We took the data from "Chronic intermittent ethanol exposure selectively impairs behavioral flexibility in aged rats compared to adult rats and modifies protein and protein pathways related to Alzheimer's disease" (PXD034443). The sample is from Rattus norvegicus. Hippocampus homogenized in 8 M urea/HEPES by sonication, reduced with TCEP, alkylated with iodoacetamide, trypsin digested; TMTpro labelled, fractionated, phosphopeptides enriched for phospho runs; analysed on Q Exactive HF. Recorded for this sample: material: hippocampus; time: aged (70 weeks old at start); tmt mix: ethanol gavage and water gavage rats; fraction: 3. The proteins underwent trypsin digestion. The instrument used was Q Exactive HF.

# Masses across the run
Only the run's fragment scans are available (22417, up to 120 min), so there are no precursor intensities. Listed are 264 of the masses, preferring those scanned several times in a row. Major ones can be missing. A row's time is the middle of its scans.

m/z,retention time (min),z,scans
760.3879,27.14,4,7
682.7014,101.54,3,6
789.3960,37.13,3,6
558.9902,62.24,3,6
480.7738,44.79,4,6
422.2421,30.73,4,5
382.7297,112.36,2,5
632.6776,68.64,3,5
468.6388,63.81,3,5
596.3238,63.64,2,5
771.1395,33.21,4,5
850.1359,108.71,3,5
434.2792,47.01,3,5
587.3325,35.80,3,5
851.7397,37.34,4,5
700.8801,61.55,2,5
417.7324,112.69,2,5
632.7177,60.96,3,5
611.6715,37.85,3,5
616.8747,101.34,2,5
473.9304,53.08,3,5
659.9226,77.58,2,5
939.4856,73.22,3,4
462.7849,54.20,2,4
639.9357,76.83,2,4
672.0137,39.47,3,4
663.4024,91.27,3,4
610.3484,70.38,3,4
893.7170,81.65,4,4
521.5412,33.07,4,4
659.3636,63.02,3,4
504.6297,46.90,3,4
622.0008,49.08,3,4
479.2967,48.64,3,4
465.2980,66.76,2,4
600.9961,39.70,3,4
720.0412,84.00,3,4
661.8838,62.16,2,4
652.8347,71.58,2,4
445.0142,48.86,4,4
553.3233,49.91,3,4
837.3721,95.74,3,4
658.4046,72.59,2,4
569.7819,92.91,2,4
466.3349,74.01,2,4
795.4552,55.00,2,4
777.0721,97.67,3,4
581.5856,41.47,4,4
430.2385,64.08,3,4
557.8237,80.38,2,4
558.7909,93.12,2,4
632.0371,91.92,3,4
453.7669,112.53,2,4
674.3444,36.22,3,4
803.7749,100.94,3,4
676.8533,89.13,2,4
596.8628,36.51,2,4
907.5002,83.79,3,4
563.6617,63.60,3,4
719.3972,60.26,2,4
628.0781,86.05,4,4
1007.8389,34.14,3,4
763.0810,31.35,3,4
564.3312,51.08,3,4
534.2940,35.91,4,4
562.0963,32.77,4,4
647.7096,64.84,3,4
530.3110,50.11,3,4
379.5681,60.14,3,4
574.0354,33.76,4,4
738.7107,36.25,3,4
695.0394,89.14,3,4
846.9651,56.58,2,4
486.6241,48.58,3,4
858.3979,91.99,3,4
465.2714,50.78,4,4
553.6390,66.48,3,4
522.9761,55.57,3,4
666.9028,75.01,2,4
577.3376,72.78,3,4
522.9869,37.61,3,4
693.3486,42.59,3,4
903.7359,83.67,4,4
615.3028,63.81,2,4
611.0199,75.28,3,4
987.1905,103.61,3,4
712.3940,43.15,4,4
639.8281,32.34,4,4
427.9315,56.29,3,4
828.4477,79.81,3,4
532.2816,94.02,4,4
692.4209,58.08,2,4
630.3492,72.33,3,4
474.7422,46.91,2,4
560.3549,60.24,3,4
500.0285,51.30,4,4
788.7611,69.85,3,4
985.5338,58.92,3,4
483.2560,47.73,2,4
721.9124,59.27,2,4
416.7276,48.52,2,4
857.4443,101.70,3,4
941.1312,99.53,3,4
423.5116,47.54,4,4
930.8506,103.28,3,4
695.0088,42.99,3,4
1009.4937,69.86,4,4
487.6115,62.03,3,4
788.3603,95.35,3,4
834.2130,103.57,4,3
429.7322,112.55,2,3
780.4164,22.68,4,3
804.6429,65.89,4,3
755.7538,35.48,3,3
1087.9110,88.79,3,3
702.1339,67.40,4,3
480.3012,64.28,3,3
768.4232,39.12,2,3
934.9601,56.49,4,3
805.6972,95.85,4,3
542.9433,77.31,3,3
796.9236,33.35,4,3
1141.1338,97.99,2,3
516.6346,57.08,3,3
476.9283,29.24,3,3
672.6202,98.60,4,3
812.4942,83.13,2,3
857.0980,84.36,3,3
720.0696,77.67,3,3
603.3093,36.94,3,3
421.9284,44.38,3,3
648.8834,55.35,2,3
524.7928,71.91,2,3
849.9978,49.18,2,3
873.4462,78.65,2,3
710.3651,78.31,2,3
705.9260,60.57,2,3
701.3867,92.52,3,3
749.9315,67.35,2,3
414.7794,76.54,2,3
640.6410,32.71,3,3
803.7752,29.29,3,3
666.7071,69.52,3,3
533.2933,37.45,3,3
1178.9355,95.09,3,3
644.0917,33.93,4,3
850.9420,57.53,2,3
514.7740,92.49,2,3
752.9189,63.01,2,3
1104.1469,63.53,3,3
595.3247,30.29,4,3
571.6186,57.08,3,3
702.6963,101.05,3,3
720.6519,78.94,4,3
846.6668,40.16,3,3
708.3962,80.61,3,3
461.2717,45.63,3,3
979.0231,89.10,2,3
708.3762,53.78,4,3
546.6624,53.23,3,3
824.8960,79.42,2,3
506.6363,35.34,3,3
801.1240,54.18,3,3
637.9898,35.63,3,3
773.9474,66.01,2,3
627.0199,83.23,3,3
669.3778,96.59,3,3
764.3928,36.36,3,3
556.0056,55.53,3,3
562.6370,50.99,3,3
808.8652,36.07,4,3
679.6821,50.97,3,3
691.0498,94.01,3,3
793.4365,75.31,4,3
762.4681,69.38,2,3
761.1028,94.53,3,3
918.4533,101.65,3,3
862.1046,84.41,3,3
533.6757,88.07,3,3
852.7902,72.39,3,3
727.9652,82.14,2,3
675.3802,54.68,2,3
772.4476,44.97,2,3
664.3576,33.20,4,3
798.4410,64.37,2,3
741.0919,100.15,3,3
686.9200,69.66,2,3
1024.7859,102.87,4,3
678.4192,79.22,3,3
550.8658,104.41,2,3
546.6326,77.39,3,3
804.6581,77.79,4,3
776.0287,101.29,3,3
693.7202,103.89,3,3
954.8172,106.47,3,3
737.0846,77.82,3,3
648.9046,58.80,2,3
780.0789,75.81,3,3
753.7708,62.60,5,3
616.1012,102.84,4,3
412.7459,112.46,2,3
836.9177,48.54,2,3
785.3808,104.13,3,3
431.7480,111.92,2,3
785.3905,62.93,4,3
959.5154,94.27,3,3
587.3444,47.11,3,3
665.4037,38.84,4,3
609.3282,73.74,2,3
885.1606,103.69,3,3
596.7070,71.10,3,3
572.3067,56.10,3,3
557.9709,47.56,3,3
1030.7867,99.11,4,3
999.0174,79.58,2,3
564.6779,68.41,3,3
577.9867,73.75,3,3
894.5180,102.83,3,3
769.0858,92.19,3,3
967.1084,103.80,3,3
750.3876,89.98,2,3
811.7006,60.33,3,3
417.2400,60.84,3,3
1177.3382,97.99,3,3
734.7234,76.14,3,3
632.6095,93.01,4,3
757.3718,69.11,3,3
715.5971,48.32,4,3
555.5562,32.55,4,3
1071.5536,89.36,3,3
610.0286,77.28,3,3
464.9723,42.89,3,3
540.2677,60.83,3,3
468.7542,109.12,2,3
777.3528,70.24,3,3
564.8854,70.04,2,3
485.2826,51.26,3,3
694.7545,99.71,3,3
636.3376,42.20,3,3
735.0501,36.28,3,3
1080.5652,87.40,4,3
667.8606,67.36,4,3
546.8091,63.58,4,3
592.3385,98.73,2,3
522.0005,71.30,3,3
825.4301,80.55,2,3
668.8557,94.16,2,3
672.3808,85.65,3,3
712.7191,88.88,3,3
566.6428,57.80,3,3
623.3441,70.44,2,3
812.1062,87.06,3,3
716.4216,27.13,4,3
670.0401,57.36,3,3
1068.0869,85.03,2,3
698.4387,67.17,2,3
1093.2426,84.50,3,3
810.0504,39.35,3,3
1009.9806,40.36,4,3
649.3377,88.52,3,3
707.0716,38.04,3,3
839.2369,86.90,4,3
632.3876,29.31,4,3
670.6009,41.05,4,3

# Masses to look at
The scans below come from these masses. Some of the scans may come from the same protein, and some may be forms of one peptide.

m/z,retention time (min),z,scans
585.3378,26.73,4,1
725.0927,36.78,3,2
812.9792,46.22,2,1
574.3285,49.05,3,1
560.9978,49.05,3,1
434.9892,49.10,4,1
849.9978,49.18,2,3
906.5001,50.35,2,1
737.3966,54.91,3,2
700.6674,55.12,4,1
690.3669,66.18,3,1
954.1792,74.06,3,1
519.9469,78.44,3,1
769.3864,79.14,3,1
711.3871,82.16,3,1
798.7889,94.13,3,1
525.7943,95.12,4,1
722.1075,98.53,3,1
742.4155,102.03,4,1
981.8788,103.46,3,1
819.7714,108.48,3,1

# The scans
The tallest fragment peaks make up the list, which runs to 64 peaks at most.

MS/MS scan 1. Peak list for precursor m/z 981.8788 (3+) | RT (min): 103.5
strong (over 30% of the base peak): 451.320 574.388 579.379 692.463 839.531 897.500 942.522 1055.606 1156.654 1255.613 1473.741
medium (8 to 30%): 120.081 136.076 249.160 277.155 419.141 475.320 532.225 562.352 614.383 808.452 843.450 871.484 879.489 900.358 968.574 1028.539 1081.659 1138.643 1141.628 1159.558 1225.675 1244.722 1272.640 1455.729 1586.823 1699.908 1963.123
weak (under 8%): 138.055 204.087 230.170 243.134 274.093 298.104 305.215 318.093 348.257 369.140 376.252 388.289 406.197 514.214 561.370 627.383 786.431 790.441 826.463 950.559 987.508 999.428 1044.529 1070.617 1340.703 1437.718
Peak labels:
451.320 → y1
579.379 → y2
692.463 → y3
839.531 → y4
968.574 → y5
1081.659 → y6
1244.722 → y7
376.252 → b1
475.320 → b2
574.388 → b3
871.484 → b6
942.522 → b7
1055.606 → b8
1156.654 → b9
1473.741 → b12
1586.823 → b13
1699.908 → b14
561.370 → y2-H2O
562.352 → y2-NH3
950.559 → y5-H2O
1138.643 → b9-H2O
1225.675 → b10-H2O
1340.703 → b11-H2O
1455.729 → b12-H2O
348.257 → a1
243.134 → int LE
249.160 → int LY-CO
277.155 → int LY
298.104 → int GEE(-h2o)
318.093 → int SDD
369.140 → int GEE(-h2o)A
406.197 → int YLE
419.141 → int TSDD
120.081 → F immonium
136.076 → Y immonium
305.215 → intact tag
Rank 1: (tmtpro)-AVVGEE(-h2o)ALTSDDLLYLEFLQK(tmtpro) (low) / (tmtpro)-AVVGE(-h2o)EALTSDDLLYLEFLQK(tmtpro) (low)

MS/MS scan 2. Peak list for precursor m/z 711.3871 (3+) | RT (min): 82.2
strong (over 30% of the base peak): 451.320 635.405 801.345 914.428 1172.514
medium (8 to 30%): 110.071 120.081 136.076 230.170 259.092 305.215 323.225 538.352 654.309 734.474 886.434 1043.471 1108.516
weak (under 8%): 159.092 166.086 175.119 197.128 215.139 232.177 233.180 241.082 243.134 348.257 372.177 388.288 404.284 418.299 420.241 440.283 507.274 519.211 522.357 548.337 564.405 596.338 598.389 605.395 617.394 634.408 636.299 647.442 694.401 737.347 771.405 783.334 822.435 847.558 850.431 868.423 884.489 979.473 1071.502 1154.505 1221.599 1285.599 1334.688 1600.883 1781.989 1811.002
Peak labels:
451.320 → y1
538.352 → y2
635.405 → y3
734.474 → y4
847.558 → y5
420.241 → b1
507.274 → b2
654.309 → b3
801.345 → b4
914.428 → b5
1043.471 → b6
1172.514 → b7
1285.599 → b8
617.394 → y3-H2O
636.299 → b3-H2O
737.347 → b4-CH4SO
783.334 → b4-H2O
850.431 → b5-CH4SO
979.473 → b6-CH4SO
1108.516 → b7-CH4SO
1154.505 → b7-H2O
1221.599 → b8-CH4SO
1334.688 → b9-CH4SO
886.434 → a5
197.128 → int VP
215.139 → int IE-CO
241.082 → int EE-H2O
243.134 → int IE
259.092 → int EE
372.177 → int IEE
519.211 → int M(ox)IEE
305.215 → intact tag
Rank 1: (tmtpro)-DSM(ox)M(ox)IEELLVPSK(tmtpro) (high)

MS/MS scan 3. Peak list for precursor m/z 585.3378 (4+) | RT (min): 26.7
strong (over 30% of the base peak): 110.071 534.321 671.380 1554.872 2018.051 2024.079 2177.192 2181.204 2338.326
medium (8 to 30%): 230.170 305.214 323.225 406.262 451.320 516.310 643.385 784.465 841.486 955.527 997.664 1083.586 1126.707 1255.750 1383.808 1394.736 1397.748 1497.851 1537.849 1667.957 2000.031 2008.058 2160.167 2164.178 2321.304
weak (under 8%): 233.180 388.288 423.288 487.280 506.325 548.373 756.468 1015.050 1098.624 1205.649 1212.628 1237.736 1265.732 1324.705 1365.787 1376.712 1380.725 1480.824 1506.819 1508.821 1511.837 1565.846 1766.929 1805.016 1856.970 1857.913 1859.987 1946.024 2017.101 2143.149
Peak labels:
451.320 → y1
997.664 → y3
1126.707 → y4
1255.750 → y5
1383.808 → y6
1497.851 → y7
1554.872 → y8
1667.957 → y9
1805.016 → y10
406.262 → b1
534.321 → b2
671.380 → b3
784.465 → b4
841.486 → b5
955.527 → b6
1083.586 → b7
1212.628 → b8
1237.736 → y5-H2O
1365.787 → y6-H2O
1480.824 → y7-NH3
1537.849 → y8-NH3
516.310 → b2-H2O
506.325 → a2
643.385 → a3
756.468 → a4
2338.326 → prec
110.071 → H immonium
305.214 → intact tag
Rank 1: (tmtpro)-TQHIGNQEENK(tmtpro)K(tmtpro) (high)

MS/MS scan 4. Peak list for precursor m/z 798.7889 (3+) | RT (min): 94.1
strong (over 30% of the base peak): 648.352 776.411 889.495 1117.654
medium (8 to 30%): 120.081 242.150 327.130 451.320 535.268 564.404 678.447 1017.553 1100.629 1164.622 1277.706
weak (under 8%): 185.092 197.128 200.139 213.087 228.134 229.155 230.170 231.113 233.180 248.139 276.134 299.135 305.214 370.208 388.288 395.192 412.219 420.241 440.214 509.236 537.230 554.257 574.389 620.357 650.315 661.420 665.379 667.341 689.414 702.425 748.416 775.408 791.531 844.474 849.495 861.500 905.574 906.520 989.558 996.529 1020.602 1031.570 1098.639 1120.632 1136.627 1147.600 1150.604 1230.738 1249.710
Peak labels:
451.320 → y1
564.404 → y2
678.447 → y3
791.531 → y4
905.574 → y5
1020.602 → y6
1117.654 → y7
1230.738 → y8
420.241 → b1
535.268 → b2
648.352 → b3
776.411 → b4
889.495 → b5
1017.553 → b6
1164.622 → b7
1277.706 → b8
661.420 → y3-NH3
1100.629 → y7-NH3
1147.600 → b7-NH3
620.357 → a3
748.416 → a4
861.500 → a5
989.558 → a6
1136.627 → a7
1249.710 → a8
185.092 → int PD-CO
200.139 → int NI-CO
213.087 → int PD
228.134 → int NI
242.150 → int IQ
248.139 → int QF-CO
276.134 → int QF
327.130 → int PDN
370.208 → int QIQ
440.214 → int LPDN
554.257 → int PDNIN
667.341 → int PDNINI
120.081 → F immonium
305.214 → intact tag
Rank 1: (tmtpro)-DDIQIQFLPDNINIK(tmtpro) (high)

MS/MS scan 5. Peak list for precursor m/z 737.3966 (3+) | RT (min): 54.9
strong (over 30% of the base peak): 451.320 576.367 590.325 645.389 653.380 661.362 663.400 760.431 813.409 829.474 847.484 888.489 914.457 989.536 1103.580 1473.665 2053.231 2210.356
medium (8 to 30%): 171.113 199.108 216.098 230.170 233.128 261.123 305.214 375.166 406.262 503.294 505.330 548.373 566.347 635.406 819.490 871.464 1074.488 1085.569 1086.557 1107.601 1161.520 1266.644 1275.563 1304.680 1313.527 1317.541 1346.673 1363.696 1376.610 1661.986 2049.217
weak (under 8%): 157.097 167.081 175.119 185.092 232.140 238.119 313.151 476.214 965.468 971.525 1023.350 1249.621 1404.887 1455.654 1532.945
Peak labels:
175.119 → y1
232.140 → y2
503.294 → y5
590.325 → y6
661.362 → y7
760.431 → y8
888.489 → y9
989.536 → y10
1103.580 → y11
1266.644 → y12
1363.696 → y13
406.262 → b1
505.330 → b2
576.367 → b3
663.400 → b4
847.484 → b6
1107.601 → b8
871.464 → y9-NH3
971.525 → y10-H2O
1085.569 → y11-H2O
1086.557 → y11-NH3
1249.621 → y12-NH3
1346.673 → y13-NH3
645.389 → b4-H2O
829.474 → b6-H2O
1304.680 → b10-H2O
548.373 → a3
635.406 → a4
819.490 → a6
157.097 → int SP-CO
167.081 → int SP-H2O
171.113 → int VA
185.092 → int SP
216.098 → int NT
233.128 → int PY-CO
261.123 → int PY
375.166 → int PYN
476.214 → int PYNT
305.214 → intact tag
Rank 1: (tmtpro)-TVASPSPYNTQVASGTLGR (high)

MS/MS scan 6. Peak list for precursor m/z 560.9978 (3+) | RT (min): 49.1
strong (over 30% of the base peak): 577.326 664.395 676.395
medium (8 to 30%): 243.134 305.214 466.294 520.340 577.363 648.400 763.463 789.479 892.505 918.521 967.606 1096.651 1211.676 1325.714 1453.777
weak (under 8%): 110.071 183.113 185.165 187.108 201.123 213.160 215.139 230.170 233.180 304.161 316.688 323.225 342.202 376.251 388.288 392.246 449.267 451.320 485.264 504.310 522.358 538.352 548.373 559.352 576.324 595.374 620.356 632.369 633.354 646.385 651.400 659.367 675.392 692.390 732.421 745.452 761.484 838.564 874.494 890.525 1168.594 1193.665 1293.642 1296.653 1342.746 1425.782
Peak labels: none
Rank 1: no reliable match

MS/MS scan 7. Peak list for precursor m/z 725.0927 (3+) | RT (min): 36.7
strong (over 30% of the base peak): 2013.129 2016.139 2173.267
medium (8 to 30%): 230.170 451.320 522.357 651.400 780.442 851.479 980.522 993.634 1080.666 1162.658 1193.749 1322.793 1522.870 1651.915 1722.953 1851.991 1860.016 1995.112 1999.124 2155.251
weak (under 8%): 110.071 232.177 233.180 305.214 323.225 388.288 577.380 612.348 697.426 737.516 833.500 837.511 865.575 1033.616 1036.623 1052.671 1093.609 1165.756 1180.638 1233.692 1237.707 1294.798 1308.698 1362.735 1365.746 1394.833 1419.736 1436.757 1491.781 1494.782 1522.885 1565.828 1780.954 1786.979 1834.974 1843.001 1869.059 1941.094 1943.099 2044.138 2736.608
Peak labels:
451.320 → y1
522.357 → y2
651.400 → y3
780.442 → y4
851.479 → y5
980.522 → y6
1093.609 → y7
1180.638 → y8
1308.698 → y9
1436.757 → y10
737.516 → b1
865.575 → b2
993.634 → b3
1080.666 → b4
1193.749 → b5
1322.793 → b6
1522.870 → b8
1651.915 → b9
1722.953 → b10
1419.736 → y10-NH3
1052.671 → a4
1165.756 → a5
1294.798 → a6
2173.267 → prec
305.214 → intact tag
Rank 1: (tmtpro)-K(tmtpro)QQSLEAEEAK(tmtpro) (high)

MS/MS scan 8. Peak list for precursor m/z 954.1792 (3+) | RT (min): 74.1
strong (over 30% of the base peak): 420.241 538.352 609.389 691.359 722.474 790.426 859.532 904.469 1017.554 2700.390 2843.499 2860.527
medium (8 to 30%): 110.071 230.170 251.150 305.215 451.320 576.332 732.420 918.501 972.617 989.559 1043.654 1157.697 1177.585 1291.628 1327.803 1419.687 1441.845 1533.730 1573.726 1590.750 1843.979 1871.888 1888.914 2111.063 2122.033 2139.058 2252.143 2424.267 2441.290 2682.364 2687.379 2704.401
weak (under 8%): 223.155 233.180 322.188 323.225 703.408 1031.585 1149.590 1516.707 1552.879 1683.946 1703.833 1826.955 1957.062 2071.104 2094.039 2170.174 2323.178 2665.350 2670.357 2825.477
Peak labels:
451.320 → y1
538.352 → y2
609.389 → y3
722.474 → y4
859.532 → y5
972.617 → y6
1043.654 → y7
1157.697 → y8
1327.803 → y10
1441.845 → y11
1683.946 → y13
1843.979 → y14
1957.062 → y15
2071.104 → y16
2170.174 → y17
2441.290 → y20
420.241 → b1
576.332 → b3
691.359 → b4
790.426 → b5
904.469 → b6
1017.554 → b7
1177.585 → b8
1291.628 → b9
1419.687 → b10
1533.730 → b11
1590.750 → b12
1703.833 → b13
1888.914 → b15
2139.058 → b17
2252.143 → b18
2323.178 → b19
1552.879 → y12-NH3
1826.955 → y14-NH3
2424.267 → y20-NH3
1516.707 → b11-NH3
1573.726 → b12-NH3
1871.888 → b15-NH3
2122.033 → b17-NH3
989.559 → a7
1149.590 → a8
2111.063 → a17
2860.527 → prec
223.155 → int LH-CO
251.150 → int LH
322.188 → int ALH
110.071 → H immonium
305.215 → intact tag
Rank 1: (tmtpro)-N(deam)GVDVNIC(cam)NQNGLNALHLASK(tmtpro) (high)

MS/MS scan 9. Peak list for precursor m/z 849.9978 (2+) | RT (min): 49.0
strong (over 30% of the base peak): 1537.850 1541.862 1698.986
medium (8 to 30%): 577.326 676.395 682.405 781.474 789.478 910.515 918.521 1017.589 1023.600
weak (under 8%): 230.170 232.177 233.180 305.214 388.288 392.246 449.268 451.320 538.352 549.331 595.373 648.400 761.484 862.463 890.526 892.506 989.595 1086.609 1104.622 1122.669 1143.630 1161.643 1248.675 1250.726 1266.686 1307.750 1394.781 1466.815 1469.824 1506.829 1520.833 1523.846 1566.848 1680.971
Peak labels:
451.320 → y1
538.352 → y2
595.373 → y3
682.405 → y4
781.474 → y5
910.515 → y6
1023.600 → y7
1122.669 → y8
1250.726 → y9
1307.750 → y10
392.246 → b1
449.268 → b2
577.326 → b3
676.395 → b4
789.478 → b5
918.521 → b6
1017.589 → b7
1104.622 → b8
1161.643 → b9
1248.675 → b10
892.506 → y6-H2O
1086.609 → b8-H2O
1143.630 → b9-H2O
549.331 → a3
648.400 → a4
761.484 → a5
890.526 → a6
989.595 → a7
1698.986 → prec
305.214 → intact tag
Rank 1: (tmtpro)-SGQVLEVSGSK(tmtpro) (high)

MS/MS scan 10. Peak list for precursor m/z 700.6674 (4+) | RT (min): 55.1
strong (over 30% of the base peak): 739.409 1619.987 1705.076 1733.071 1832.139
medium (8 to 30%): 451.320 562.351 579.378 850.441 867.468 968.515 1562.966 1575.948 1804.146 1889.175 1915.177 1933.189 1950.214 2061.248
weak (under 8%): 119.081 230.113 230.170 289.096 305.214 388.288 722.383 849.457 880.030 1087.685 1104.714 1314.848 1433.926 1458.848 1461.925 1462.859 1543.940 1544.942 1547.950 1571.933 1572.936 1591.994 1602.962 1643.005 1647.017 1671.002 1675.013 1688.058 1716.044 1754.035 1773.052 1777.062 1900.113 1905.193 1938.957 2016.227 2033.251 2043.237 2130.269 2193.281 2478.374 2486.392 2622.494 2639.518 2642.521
Peak labels:
451.320 → y1
579.378 → y2
739.409 → y3
867.468 → y4
968.515 → y5
1104.714 → b4
1314.848 → b6
1461.925 → b7
1562.966 → b8
1619.987 → b9
1733.071 → b10
1832.139 → b11
1933.189 → b12
2061.248 → b13
562.351 → y2-NH3
722.383 → y3-NH3
849.457 → y4-H2O
850.441 → y4-NH3
1087.685 → b4-NH3
1544.942 → b8-H2O
1602.962 → b9-NH3
1716.044 → b10-NH3
1915.177 → b12-H2O
2043.237 → b13-H2O
1433.926 → a7
1591.994 → a9
1705.076 → a10
1804.146 → a11
1905.193 → a12
2033.251 → a13
230.113 → int TQ
289.096 → int QC(cam)
305.214 → intact tag
Rank 1: (tmtpro)-RPNK(tmtpro)PLFTGLVTQC(cam)QK(tmtpro) (high)

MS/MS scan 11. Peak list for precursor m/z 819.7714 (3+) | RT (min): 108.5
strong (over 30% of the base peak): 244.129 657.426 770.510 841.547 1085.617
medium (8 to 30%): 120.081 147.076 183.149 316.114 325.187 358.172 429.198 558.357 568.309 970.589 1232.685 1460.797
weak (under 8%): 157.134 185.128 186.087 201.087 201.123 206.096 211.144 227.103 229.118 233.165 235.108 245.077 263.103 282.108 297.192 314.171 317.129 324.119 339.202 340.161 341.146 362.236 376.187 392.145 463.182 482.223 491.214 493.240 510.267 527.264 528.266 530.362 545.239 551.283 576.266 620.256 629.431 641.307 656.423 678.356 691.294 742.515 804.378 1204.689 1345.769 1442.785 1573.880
Peak labels:
147.076 → y1
244.129 → y2
358.172 → y3
568.309 → y5
362.236 → b1
558.357 → b3
657.426 → b4
770.510 → b5
841.547 → b6
970.589 → b7
1085.617 → b8
1232.685 → b9
1345.769 → b10
1460.797 → b11
1573.880 → b12
227.103 → y2-NH3
340.161 → y3-H2O
341.146 → y3-NH3
551.283 → y5-NH3
1442.785 → b11-H2O
530.362 → a3
629.431 → a4
742.515 → a5
1204.689 → a9
157.134 → int LA-CO
183.149 → int PI-CO
185.128 → int LA
186.087 → int GQ
201.087 → int AE
201.123 → int LD-CO
211.144 → int PI
229.118 → int LD
235.108 → int DF-CO
245.077 → int ED
263.103 → int DF
314.171 → int LAE
316.114 → int AED
317.129 → int MGQ
325.187 → int PIN
339.202 → int QPI
376.187 → int DFL
392.145 → int EDF
429.198 → int LAED
463.182 → int AEDF
491.214 → int DFLD
120.081 → F immonium
Rank 1: (tmtpro)-GPVVLAEDFLDIMGQPINPQ (high)

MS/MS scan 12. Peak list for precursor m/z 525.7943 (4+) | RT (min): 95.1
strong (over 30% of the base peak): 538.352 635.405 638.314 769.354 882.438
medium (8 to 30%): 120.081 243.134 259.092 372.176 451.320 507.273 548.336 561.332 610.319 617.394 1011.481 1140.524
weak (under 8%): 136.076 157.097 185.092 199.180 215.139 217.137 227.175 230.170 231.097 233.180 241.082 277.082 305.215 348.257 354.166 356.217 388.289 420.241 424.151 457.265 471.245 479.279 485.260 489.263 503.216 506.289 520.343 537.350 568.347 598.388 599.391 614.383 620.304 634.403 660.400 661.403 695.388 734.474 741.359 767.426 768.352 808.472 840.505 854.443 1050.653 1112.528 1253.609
Compared with scan 2, this peptide measures about 31.99 Da lighter. Shared peaks include scan 2's b1, b2, y1, y2, y3 and y4. Moved by the same mass: that scan's b4 to 769.354, b5 to 882.438, b6 to 1011.481, b7 to 1140.524, b8 to 1253.609.
Peak labels:
451.320 → y1
538.352 → y2
635.405 → y3
734.474 → y4
420.241 → b1
507.273 → b2
638.314 → b3
769.354 → b4
882.438 → b5
1011.481 → b6
1140.524 → b7
1253.609 → b8
520.343 → y2-H2O
617.394 → y3-H2O
489.263 → b2-H2O
620.304 → b3-H2O
479.279 → a2
610.319 → a3
741.359 → a4
854.443 → a5
1112.528 → a7
157.097 → int PS-CO
185.092 → int PS
199.180 → int LL-CO
215.139 → int IE-CO
227.175 → int LL
231.097 → int EE-CO
241.082 → int EE-H2O
243.134 → int IE
259.092 → int EE
354.166 → int IEE-H2O
356.217 → int ELL
372.176 → int IEE
485.260 → int IEEL
503.216 → int MIEE
305.215 → intact tag
Rank 1: (tmtpro)-DSMMIEELLVPSK(tmtpro) (high)

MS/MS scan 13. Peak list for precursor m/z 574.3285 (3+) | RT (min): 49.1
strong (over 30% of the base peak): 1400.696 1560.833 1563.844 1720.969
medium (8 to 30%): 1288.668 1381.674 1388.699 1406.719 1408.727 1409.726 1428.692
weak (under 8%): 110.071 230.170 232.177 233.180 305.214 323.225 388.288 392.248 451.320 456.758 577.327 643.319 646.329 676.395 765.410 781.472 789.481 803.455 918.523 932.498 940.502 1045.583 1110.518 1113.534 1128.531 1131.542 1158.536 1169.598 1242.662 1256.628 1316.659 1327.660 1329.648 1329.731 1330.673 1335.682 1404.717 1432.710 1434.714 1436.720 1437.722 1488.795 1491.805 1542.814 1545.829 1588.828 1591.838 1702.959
Peak labels:
451.320 → y1
781.472 → y5
932.498 → y6
1045.583 → y7
1329.731 → y10
392.248 → b1
577.327 → b3
676.395 → b4
789.481 → b5
940.502 → b6
1720.969 → prec
305.214 → intact tag
Rank 1: (tmtpro)-SGQVLEVSGSK(tmtpro) with a sodium ion in place of a proton (+21.982 Da); the site is not settled (low)

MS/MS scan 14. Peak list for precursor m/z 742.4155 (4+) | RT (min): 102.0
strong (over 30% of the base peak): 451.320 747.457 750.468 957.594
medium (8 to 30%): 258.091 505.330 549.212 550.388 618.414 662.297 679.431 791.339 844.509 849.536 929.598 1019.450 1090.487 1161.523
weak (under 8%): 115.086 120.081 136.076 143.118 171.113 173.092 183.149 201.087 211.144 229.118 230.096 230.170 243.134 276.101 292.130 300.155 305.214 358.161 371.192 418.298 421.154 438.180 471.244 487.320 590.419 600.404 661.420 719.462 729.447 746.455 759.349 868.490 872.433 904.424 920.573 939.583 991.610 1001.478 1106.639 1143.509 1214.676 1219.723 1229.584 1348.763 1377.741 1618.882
Peak labels:
451.320 → y1
550.388 → y2
679.431 → y3
750.468 → y4
849.536 → y5
920.573 → y6
991.610 → y7
1106.639 → y8
1219.723 → y9
1348.763 → y10
418.298 → b1
505.330 → b2
618.414 → b3
747.457 → b4
844.509 → b5
957.594 → b6
1214.676 → b8
1377.741 → b9
1618.882 → b11
661.420 → y3-H2O
487.320 → b2-H2O
600.404 → b3-H2O
729.447 → b4-H2O
939.583 → b6-H2O
590.419 → a3
719.462 → a4
929.598 → a6
143.118 → int AV-CO
171.113 → int AV
173.092 → int AE-CO
183.149 → int PL-CO
201.087 → int AE
211.144 → int PL
229.118 → int LD
230.096 → int PC(cam)-CO
243.134 → int LE
258.091 → int PC(cam)
292.130 → int YQ
300.155 → int LDA
358.161 → int ELD
371.192 → int QLE
421.154 → int PC(cam)Y
471.244 → int LELD
549.212 → int PC(cam)YQ
662.297 → int PC(cam)YQL
759.349 → int PLPC(cam)YQ
791.339 → int PC(cam)YQLE
136.076 → Y immonium
305.214 → intact tag
Rank 1: (tmtpro)-LSLEPLPC(cam)YQLELDAAVAEVK(tmtpro) (high)

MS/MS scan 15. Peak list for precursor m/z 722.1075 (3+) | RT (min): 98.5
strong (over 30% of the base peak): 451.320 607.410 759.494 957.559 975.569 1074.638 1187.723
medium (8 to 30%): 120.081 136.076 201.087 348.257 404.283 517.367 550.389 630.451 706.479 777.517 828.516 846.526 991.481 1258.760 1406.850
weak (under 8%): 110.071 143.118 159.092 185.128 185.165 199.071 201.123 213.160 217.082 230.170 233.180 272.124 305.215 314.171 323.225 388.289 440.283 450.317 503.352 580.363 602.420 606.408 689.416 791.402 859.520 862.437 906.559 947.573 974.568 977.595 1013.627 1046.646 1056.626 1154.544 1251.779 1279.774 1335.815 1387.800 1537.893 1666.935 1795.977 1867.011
Peak labels:
451.320 → y1
550.389 → y2
607.410 → y3
706.479 → y4
777.517 → y5
906.559 → y6
977.595 → y7
404.283 → b1
517.367 → b2
630.451 → b3
759.494 → b4
846.526 → b5
975.569 → b6
1074.638 → b7
1187.723 → b8
1258.760 → b9
1387.800 → b10
828.516 → b5-H2O
957.559 → b6-H2O
1056.626 → b7-H2O
947.573 → a6
1046.646 → a7
185.128 → int IA
185.165 → int VI-CO
199.071 → int ES-H2O
201.087 → int AE
213.160 → int VI
217.082 → int ES
272.124 → int AEA
314.171 → int IAE
305.215 → intact tag
Rank 1: (tmtpro)-VILESEVIAEAVGVK(tmtpro) (high)

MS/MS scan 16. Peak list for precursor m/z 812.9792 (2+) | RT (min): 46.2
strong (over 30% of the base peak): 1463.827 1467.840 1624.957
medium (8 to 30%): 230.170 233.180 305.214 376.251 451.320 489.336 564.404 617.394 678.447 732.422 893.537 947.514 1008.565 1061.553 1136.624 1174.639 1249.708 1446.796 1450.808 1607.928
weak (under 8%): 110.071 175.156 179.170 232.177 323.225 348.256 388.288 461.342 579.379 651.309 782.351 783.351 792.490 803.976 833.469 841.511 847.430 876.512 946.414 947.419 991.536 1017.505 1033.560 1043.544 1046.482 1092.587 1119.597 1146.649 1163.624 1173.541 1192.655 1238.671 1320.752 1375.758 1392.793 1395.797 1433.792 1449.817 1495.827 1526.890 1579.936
Peak labels:
451.320 → y1
564.404 → y2
678.447 → y3
792.490 → y4
893.537 → y5
1008.565 → y6
1136.624 → y7
1249.708 → y8
376.251 → b1
489.336 → b2
617.394 → b3
732.422 → b4
833.469 → b5
947.514 → b6
1061.553 → b7
1174.639 → b8
876.512 → y5-NH3
991.536 → y6-NH3
1119.597 → y7-NH3
1043.544 → b7-H2O
348.256 → a1
461.342 → a2
1033.560 → a7
1146.649 → a8
803.976 → prec-H2O^2+
1624.957 → prec
305.214 → intact tag
Rank 1: (tmtpro)-AIQDTNNLK(tmtpro) (high)

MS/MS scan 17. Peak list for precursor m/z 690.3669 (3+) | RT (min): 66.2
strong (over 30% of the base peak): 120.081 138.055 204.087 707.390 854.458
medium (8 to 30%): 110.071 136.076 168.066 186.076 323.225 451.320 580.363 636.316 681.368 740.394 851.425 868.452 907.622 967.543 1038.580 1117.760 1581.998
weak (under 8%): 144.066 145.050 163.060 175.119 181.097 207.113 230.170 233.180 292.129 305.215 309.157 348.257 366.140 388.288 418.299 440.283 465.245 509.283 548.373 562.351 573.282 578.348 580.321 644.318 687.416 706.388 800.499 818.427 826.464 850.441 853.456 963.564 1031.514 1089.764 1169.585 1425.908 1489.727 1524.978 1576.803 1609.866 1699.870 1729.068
Peak labels:
451.320 → y1
580.363 → y2
740.394 → y3
868.452 → y4
1031.514 → y5
578.348 → b3
707.390 → b4
854.458 → b5
967.543 → b6
1038.580 → b7
1489.727 → b10
562.351 → y2-H2O
850.441 → y4-H2O
851.425 → y4-NH3
826.464 → a5
292.129 → int YQ
120.081 → F immonium
136.076 → Y immonium
305.215 → intact tag
Rank 1: (tmtpro)-TTAEFLAYQC(cam)EK(tmtpro) (high)

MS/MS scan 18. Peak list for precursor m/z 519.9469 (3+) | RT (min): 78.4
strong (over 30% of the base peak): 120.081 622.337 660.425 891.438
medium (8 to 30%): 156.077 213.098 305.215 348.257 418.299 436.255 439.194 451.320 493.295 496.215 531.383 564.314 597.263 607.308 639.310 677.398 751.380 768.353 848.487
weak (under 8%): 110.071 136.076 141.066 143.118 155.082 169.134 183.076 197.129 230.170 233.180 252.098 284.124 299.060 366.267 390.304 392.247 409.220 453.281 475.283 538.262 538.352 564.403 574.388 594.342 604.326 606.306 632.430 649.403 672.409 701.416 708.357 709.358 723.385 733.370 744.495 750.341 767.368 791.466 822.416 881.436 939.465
Peak labels:
409.220 → y3
538.262 → y4
639.310 → y5
768.353 → y6
881.436 → y7
436.255 → b1
564.314 → b2
677.398 → b3
750.341 → y6-H2O
649.403 → a3
120.081 → F immonium
305.215 → intact tag
Rank 1: (tmtpro)-MQLLETEFSR (high)

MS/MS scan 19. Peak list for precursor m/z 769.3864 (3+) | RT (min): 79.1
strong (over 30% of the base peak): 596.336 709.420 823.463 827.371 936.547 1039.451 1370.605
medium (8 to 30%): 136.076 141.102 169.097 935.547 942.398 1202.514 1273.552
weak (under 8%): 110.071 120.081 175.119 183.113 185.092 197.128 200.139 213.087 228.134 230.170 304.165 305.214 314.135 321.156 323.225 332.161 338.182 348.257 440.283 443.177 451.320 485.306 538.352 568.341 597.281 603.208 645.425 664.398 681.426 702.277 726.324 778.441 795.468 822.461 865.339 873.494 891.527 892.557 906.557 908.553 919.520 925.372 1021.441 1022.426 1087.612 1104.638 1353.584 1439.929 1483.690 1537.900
Peak labels:
175.119 → y1
338.182 → y2
597.281 → y4
726.324 → y5
827.371 → y6
942.398 → y7
1039.451 → y8
1202.514 → y9
1273.552 → y10
1370.605 → y11
1483.690 → y12
596.336 → b2
709.420 → b3
823.463 → b4
936.547 → b5
1104.638 → b7
321.156 → y2-NH3
925.372 → y7-NH3
1021.441 → y8-H2O
1022.426 → y8-NH3
1353.584 → y11-NH3
919.520 → b5-NH3
1087.612 → b7-NH3
440.283 → a1
568.341 → a2
681.426 → a3
795.468 → a4
908.553 → a5
141.102 → int PA-CO
169.097 → int PA
185.092 → int PD-CO
200.139 → int LN-CO
213.087 → int PD
228.134 → int LN
314.135 → int PDT
332.161 → int PAY
443.177 → int PDTE
603.208 → int PDTEC(cam)
702.277 → int PDTEC(cam)V
136.076 → Y immonium
305.214 → intact tag
Rank 1: (tmtpro)-YQLNLPAYPDTEC(cam)VYR (high)

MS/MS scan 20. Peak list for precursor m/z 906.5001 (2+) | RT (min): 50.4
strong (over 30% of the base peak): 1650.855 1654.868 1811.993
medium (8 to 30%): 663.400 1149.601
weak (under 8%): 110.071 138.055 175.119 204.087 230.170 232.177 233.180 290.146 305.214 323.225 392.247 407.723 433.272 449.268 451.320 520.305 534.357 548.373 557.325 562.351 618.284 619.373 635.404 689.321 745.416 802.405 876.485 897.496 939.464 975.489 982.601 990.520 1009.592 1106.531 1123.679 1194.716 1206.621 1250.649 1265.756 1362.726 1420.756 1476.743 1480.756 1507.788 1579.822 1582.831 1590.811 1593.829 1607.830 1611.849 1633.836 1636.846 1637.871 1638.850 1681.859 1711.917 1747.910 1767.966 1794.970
Peak labels:
175.119 → y1
290.146 → y2
618.284 → y5
689.321 → y6
802.405 → y7
939.464 → y8
1149.601 → y10
1250.649 → y11
1420.756 → y13
392.247 → b1
449.268 → b2
562.351 → b3
663.400 → b4
1123.679 → b8
1194.716 → b9
1265.756 → b10
1637.871 → b13
534.357 → a3
635.404 → a4
897.496 → prec-H2O^2+
1811.993 → prec
110.071 → H immonium
305.214 → intact tag
Rank 1: (tmtpro)-SGLTPLHLAAQEDR (high)

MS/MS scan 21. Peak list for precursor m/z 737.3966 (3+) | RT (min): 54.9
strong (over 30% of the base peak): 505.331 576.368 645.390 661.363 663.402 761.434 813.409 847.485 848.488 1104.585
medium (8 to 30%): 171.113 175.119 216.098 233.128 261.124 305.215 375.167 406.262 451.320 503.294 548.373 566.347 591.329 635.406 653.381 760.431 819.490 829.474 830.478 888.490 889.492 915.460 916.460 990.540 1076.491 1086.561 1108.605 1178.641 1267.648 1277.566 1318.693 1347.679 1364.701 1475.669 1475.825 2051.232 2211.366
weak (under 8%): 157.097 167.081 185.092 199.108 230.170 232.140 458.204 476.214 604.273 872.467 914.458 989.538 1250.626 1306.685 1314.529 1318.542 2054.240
Same precursor as scan 5 and at about the same time. The peaks in common include scan 5's b6, y1, y2, y5, y7, y8, y9 and y10.
Peak labels:
175.119 → y1
232.140 → y2
503.294 → y5
661.363 → y7
760.431 → y8
888.490 → y9
989.538 → y10
406.262 → b1
505.331 → b2
576.368 → b3
663.402 → b4
847.485 → b6
1086.561 → y11-NH3
645.390 → b4-H2O
829.474 → b6-H2O
548.373 → a3
635.406 → a4
819.490 → a6
216.098 → int ASG
375.167 → int PYN
476.214 → int PYNT
604.273 → int PYNTQ
305.215 → intact tag
Rank 1: (tmtpro)-TVASPSPYNTQVASGTLGR (high)

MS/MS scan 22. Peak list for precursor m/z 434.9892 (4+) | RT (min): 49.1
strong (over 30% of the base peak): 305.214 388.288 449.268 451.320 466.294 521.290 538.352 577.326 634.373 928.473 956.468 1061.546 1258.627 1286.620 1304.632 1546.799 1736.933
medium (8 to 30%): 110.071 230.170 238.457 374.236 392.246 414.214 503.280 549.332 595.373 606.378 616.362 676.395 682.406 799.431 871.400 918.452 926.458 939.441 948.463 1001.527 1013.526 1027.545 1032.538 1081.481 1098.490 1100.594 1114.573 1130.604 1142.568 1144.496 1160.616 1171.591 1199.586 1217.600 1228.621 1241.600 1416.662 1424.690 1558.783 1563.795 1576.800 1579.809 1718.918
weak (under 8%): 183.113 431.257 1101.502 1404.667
Relative to scan 9, this peptide measures about 37.95 Da heavier. Shared peaks include scan 9's b1, b2, b3, b4, y1, y2, y3 and y4. Shifted by that mass: scan 9's b6 to 956.468, b8 to 1142.568, b9 to 1199.586, b10 to 1286.620, y6 to 948.463.
Peak labels:
451.320 → y1
538.352 → y2
595.373 → y3
682.406 → y4
948.463 → y6
1061.546 → y7
1160.616 → y8
392.246 → b1
449.268 → b2
577.326 → b3
676.395 → b4
956.468 → b6
1142.568 → b8
1199.586 → b9
1286.620 → b10
431.257 → b2-H2O
939.441 → b6-NH3
549.332 → a3
928.473 → a6
1114.573 → a8
1171.591 → a9
1258.627 → a10
1736.933 → prec
305.214 → intact tag
Rank 1: (tmtpro)-SGQVLEVSGSK(tmtpro), carrying a calcium ion in place of two protons (+37.947 Da) at an undetermined site (fairly high)

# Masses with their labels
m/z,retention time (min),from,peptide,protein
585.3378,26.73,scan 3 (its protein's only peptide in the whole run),(tmtpro)-TQHIGNQEENK(tmtpro)K(tmtpro),Ptprc (rests on one peptide)
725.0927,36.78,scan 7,(tmtpro)-K(tmtpro)QQSLEAEEAK(tmtpro),Dbn1
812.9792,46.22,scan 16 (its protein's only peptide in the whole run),(tmtpro)-AIQDTNNLK(tmtpro),C10h17orf75 (rests on one peptide)
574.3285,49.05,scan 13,"(tmtpro)-SGQVLEVSGSK(tmtpro), carrying a sodium ion in place of a proton (+21.982 Da) at an undetermined site (only a guess)","Atp6v1b2, if the peptide is right"
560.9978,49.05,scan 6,unknown,-
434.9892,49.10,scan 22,"(tmtpro)-SGQVLEVSGSK(tmtpro) and a calcium ion in place of two protons (+37.947 Da), position not fixed by the fragments",Atp6v1b2
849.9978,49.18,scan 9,(tmtpro)-SGQVLEVSGSK(tmtpro),Atp6v1b2
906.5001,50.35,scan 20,(tmtpro)-SGLTPLHLAAQEDR,Ank3
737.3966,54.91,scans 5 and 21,(tmtpro)-TVASPSPYNTQVASGTLGR,Ank3
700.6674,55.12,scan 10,(tmtpro)-RPNK(tmtpro)PLFTGLVTQC(cam)QK(tmtpro),Naxe
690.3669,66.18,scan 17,(tmtpro)-TTAEFLAYQC(cam)EK(tmtpro),Atp6v1b2
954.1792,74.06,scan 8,(tmtpro)-N(deam)GVDVNIC(cam)NQNGLNALHLASK(tmtpro),Ank3
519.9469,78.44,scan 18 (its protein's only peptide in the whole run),(tmtpro)-MQLLETEFSR,Mad1l1 (rests on one peptide)
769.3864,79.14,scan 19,(tmtpro)-YQLNLPAYPDTEC(cam)VYR,Naxe
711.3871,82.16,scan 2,(tmtpro)-DSM(ox)M(ox)IEELLVPSK(tmtpro),Ank3
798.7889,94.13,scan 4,(tmtpro)-DDIQIQFLPDNINIK(tmtpro),Nudcd1
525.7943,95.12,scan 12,(tmtpro)-DSMMIEELLVPSK(tmtpro),Ank3
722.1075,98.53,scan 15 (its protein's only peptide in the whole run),(tmtpro)-VILESEVIAEAVGVK(tmtpro),Nkrf (rests on one peptide)
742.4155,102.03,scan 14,(tmtpro)-LSLEPLPC(cam)YQLELDAAVAEVK(tmtpro),Nudcd1
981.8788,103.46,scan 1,(tmtpro)-AVVGEE(-h2o)ALTSDDLLYLEFLQK(tmtpro) (site uncertain),Atp6v1b2
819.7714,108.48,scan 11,(tmtpro)-GPVVLAEDFLDIMGQPINPQ,Atp6v1b2

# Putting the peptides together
- Scans 1, 9, 11, 17 and 22: 4 peptides of V-type proton ATPase subunit B, brain isoform (Atp6v1b2, P62815). These scans cover residues 83-93, 142-161, 280-291 and 437-457 of its 511 residues. Scan 13 may belong here too.
- Scans 2, 5, 8, 12, 20 and 21: 4 peptides of Ankyrin-3 (Ank3, O70511). These scans cover residues 63-83, 704-717, 941-953 and 1582-1600 of its 2622 residues.
- Scans 4 and 14: 2 peptides of NudC domain-containing protein 1 (Nudcd1, A0A9K3Y8F7). These scans cover residues 24-44 and 297-311 of its 580 residues.
- Scans 10 and 19: 2 peptides of NAD(P)H-hydrate epimerase (Naxe, B0BNM1). These scans cover residues 139-154 and 265-280 of its 282 residues.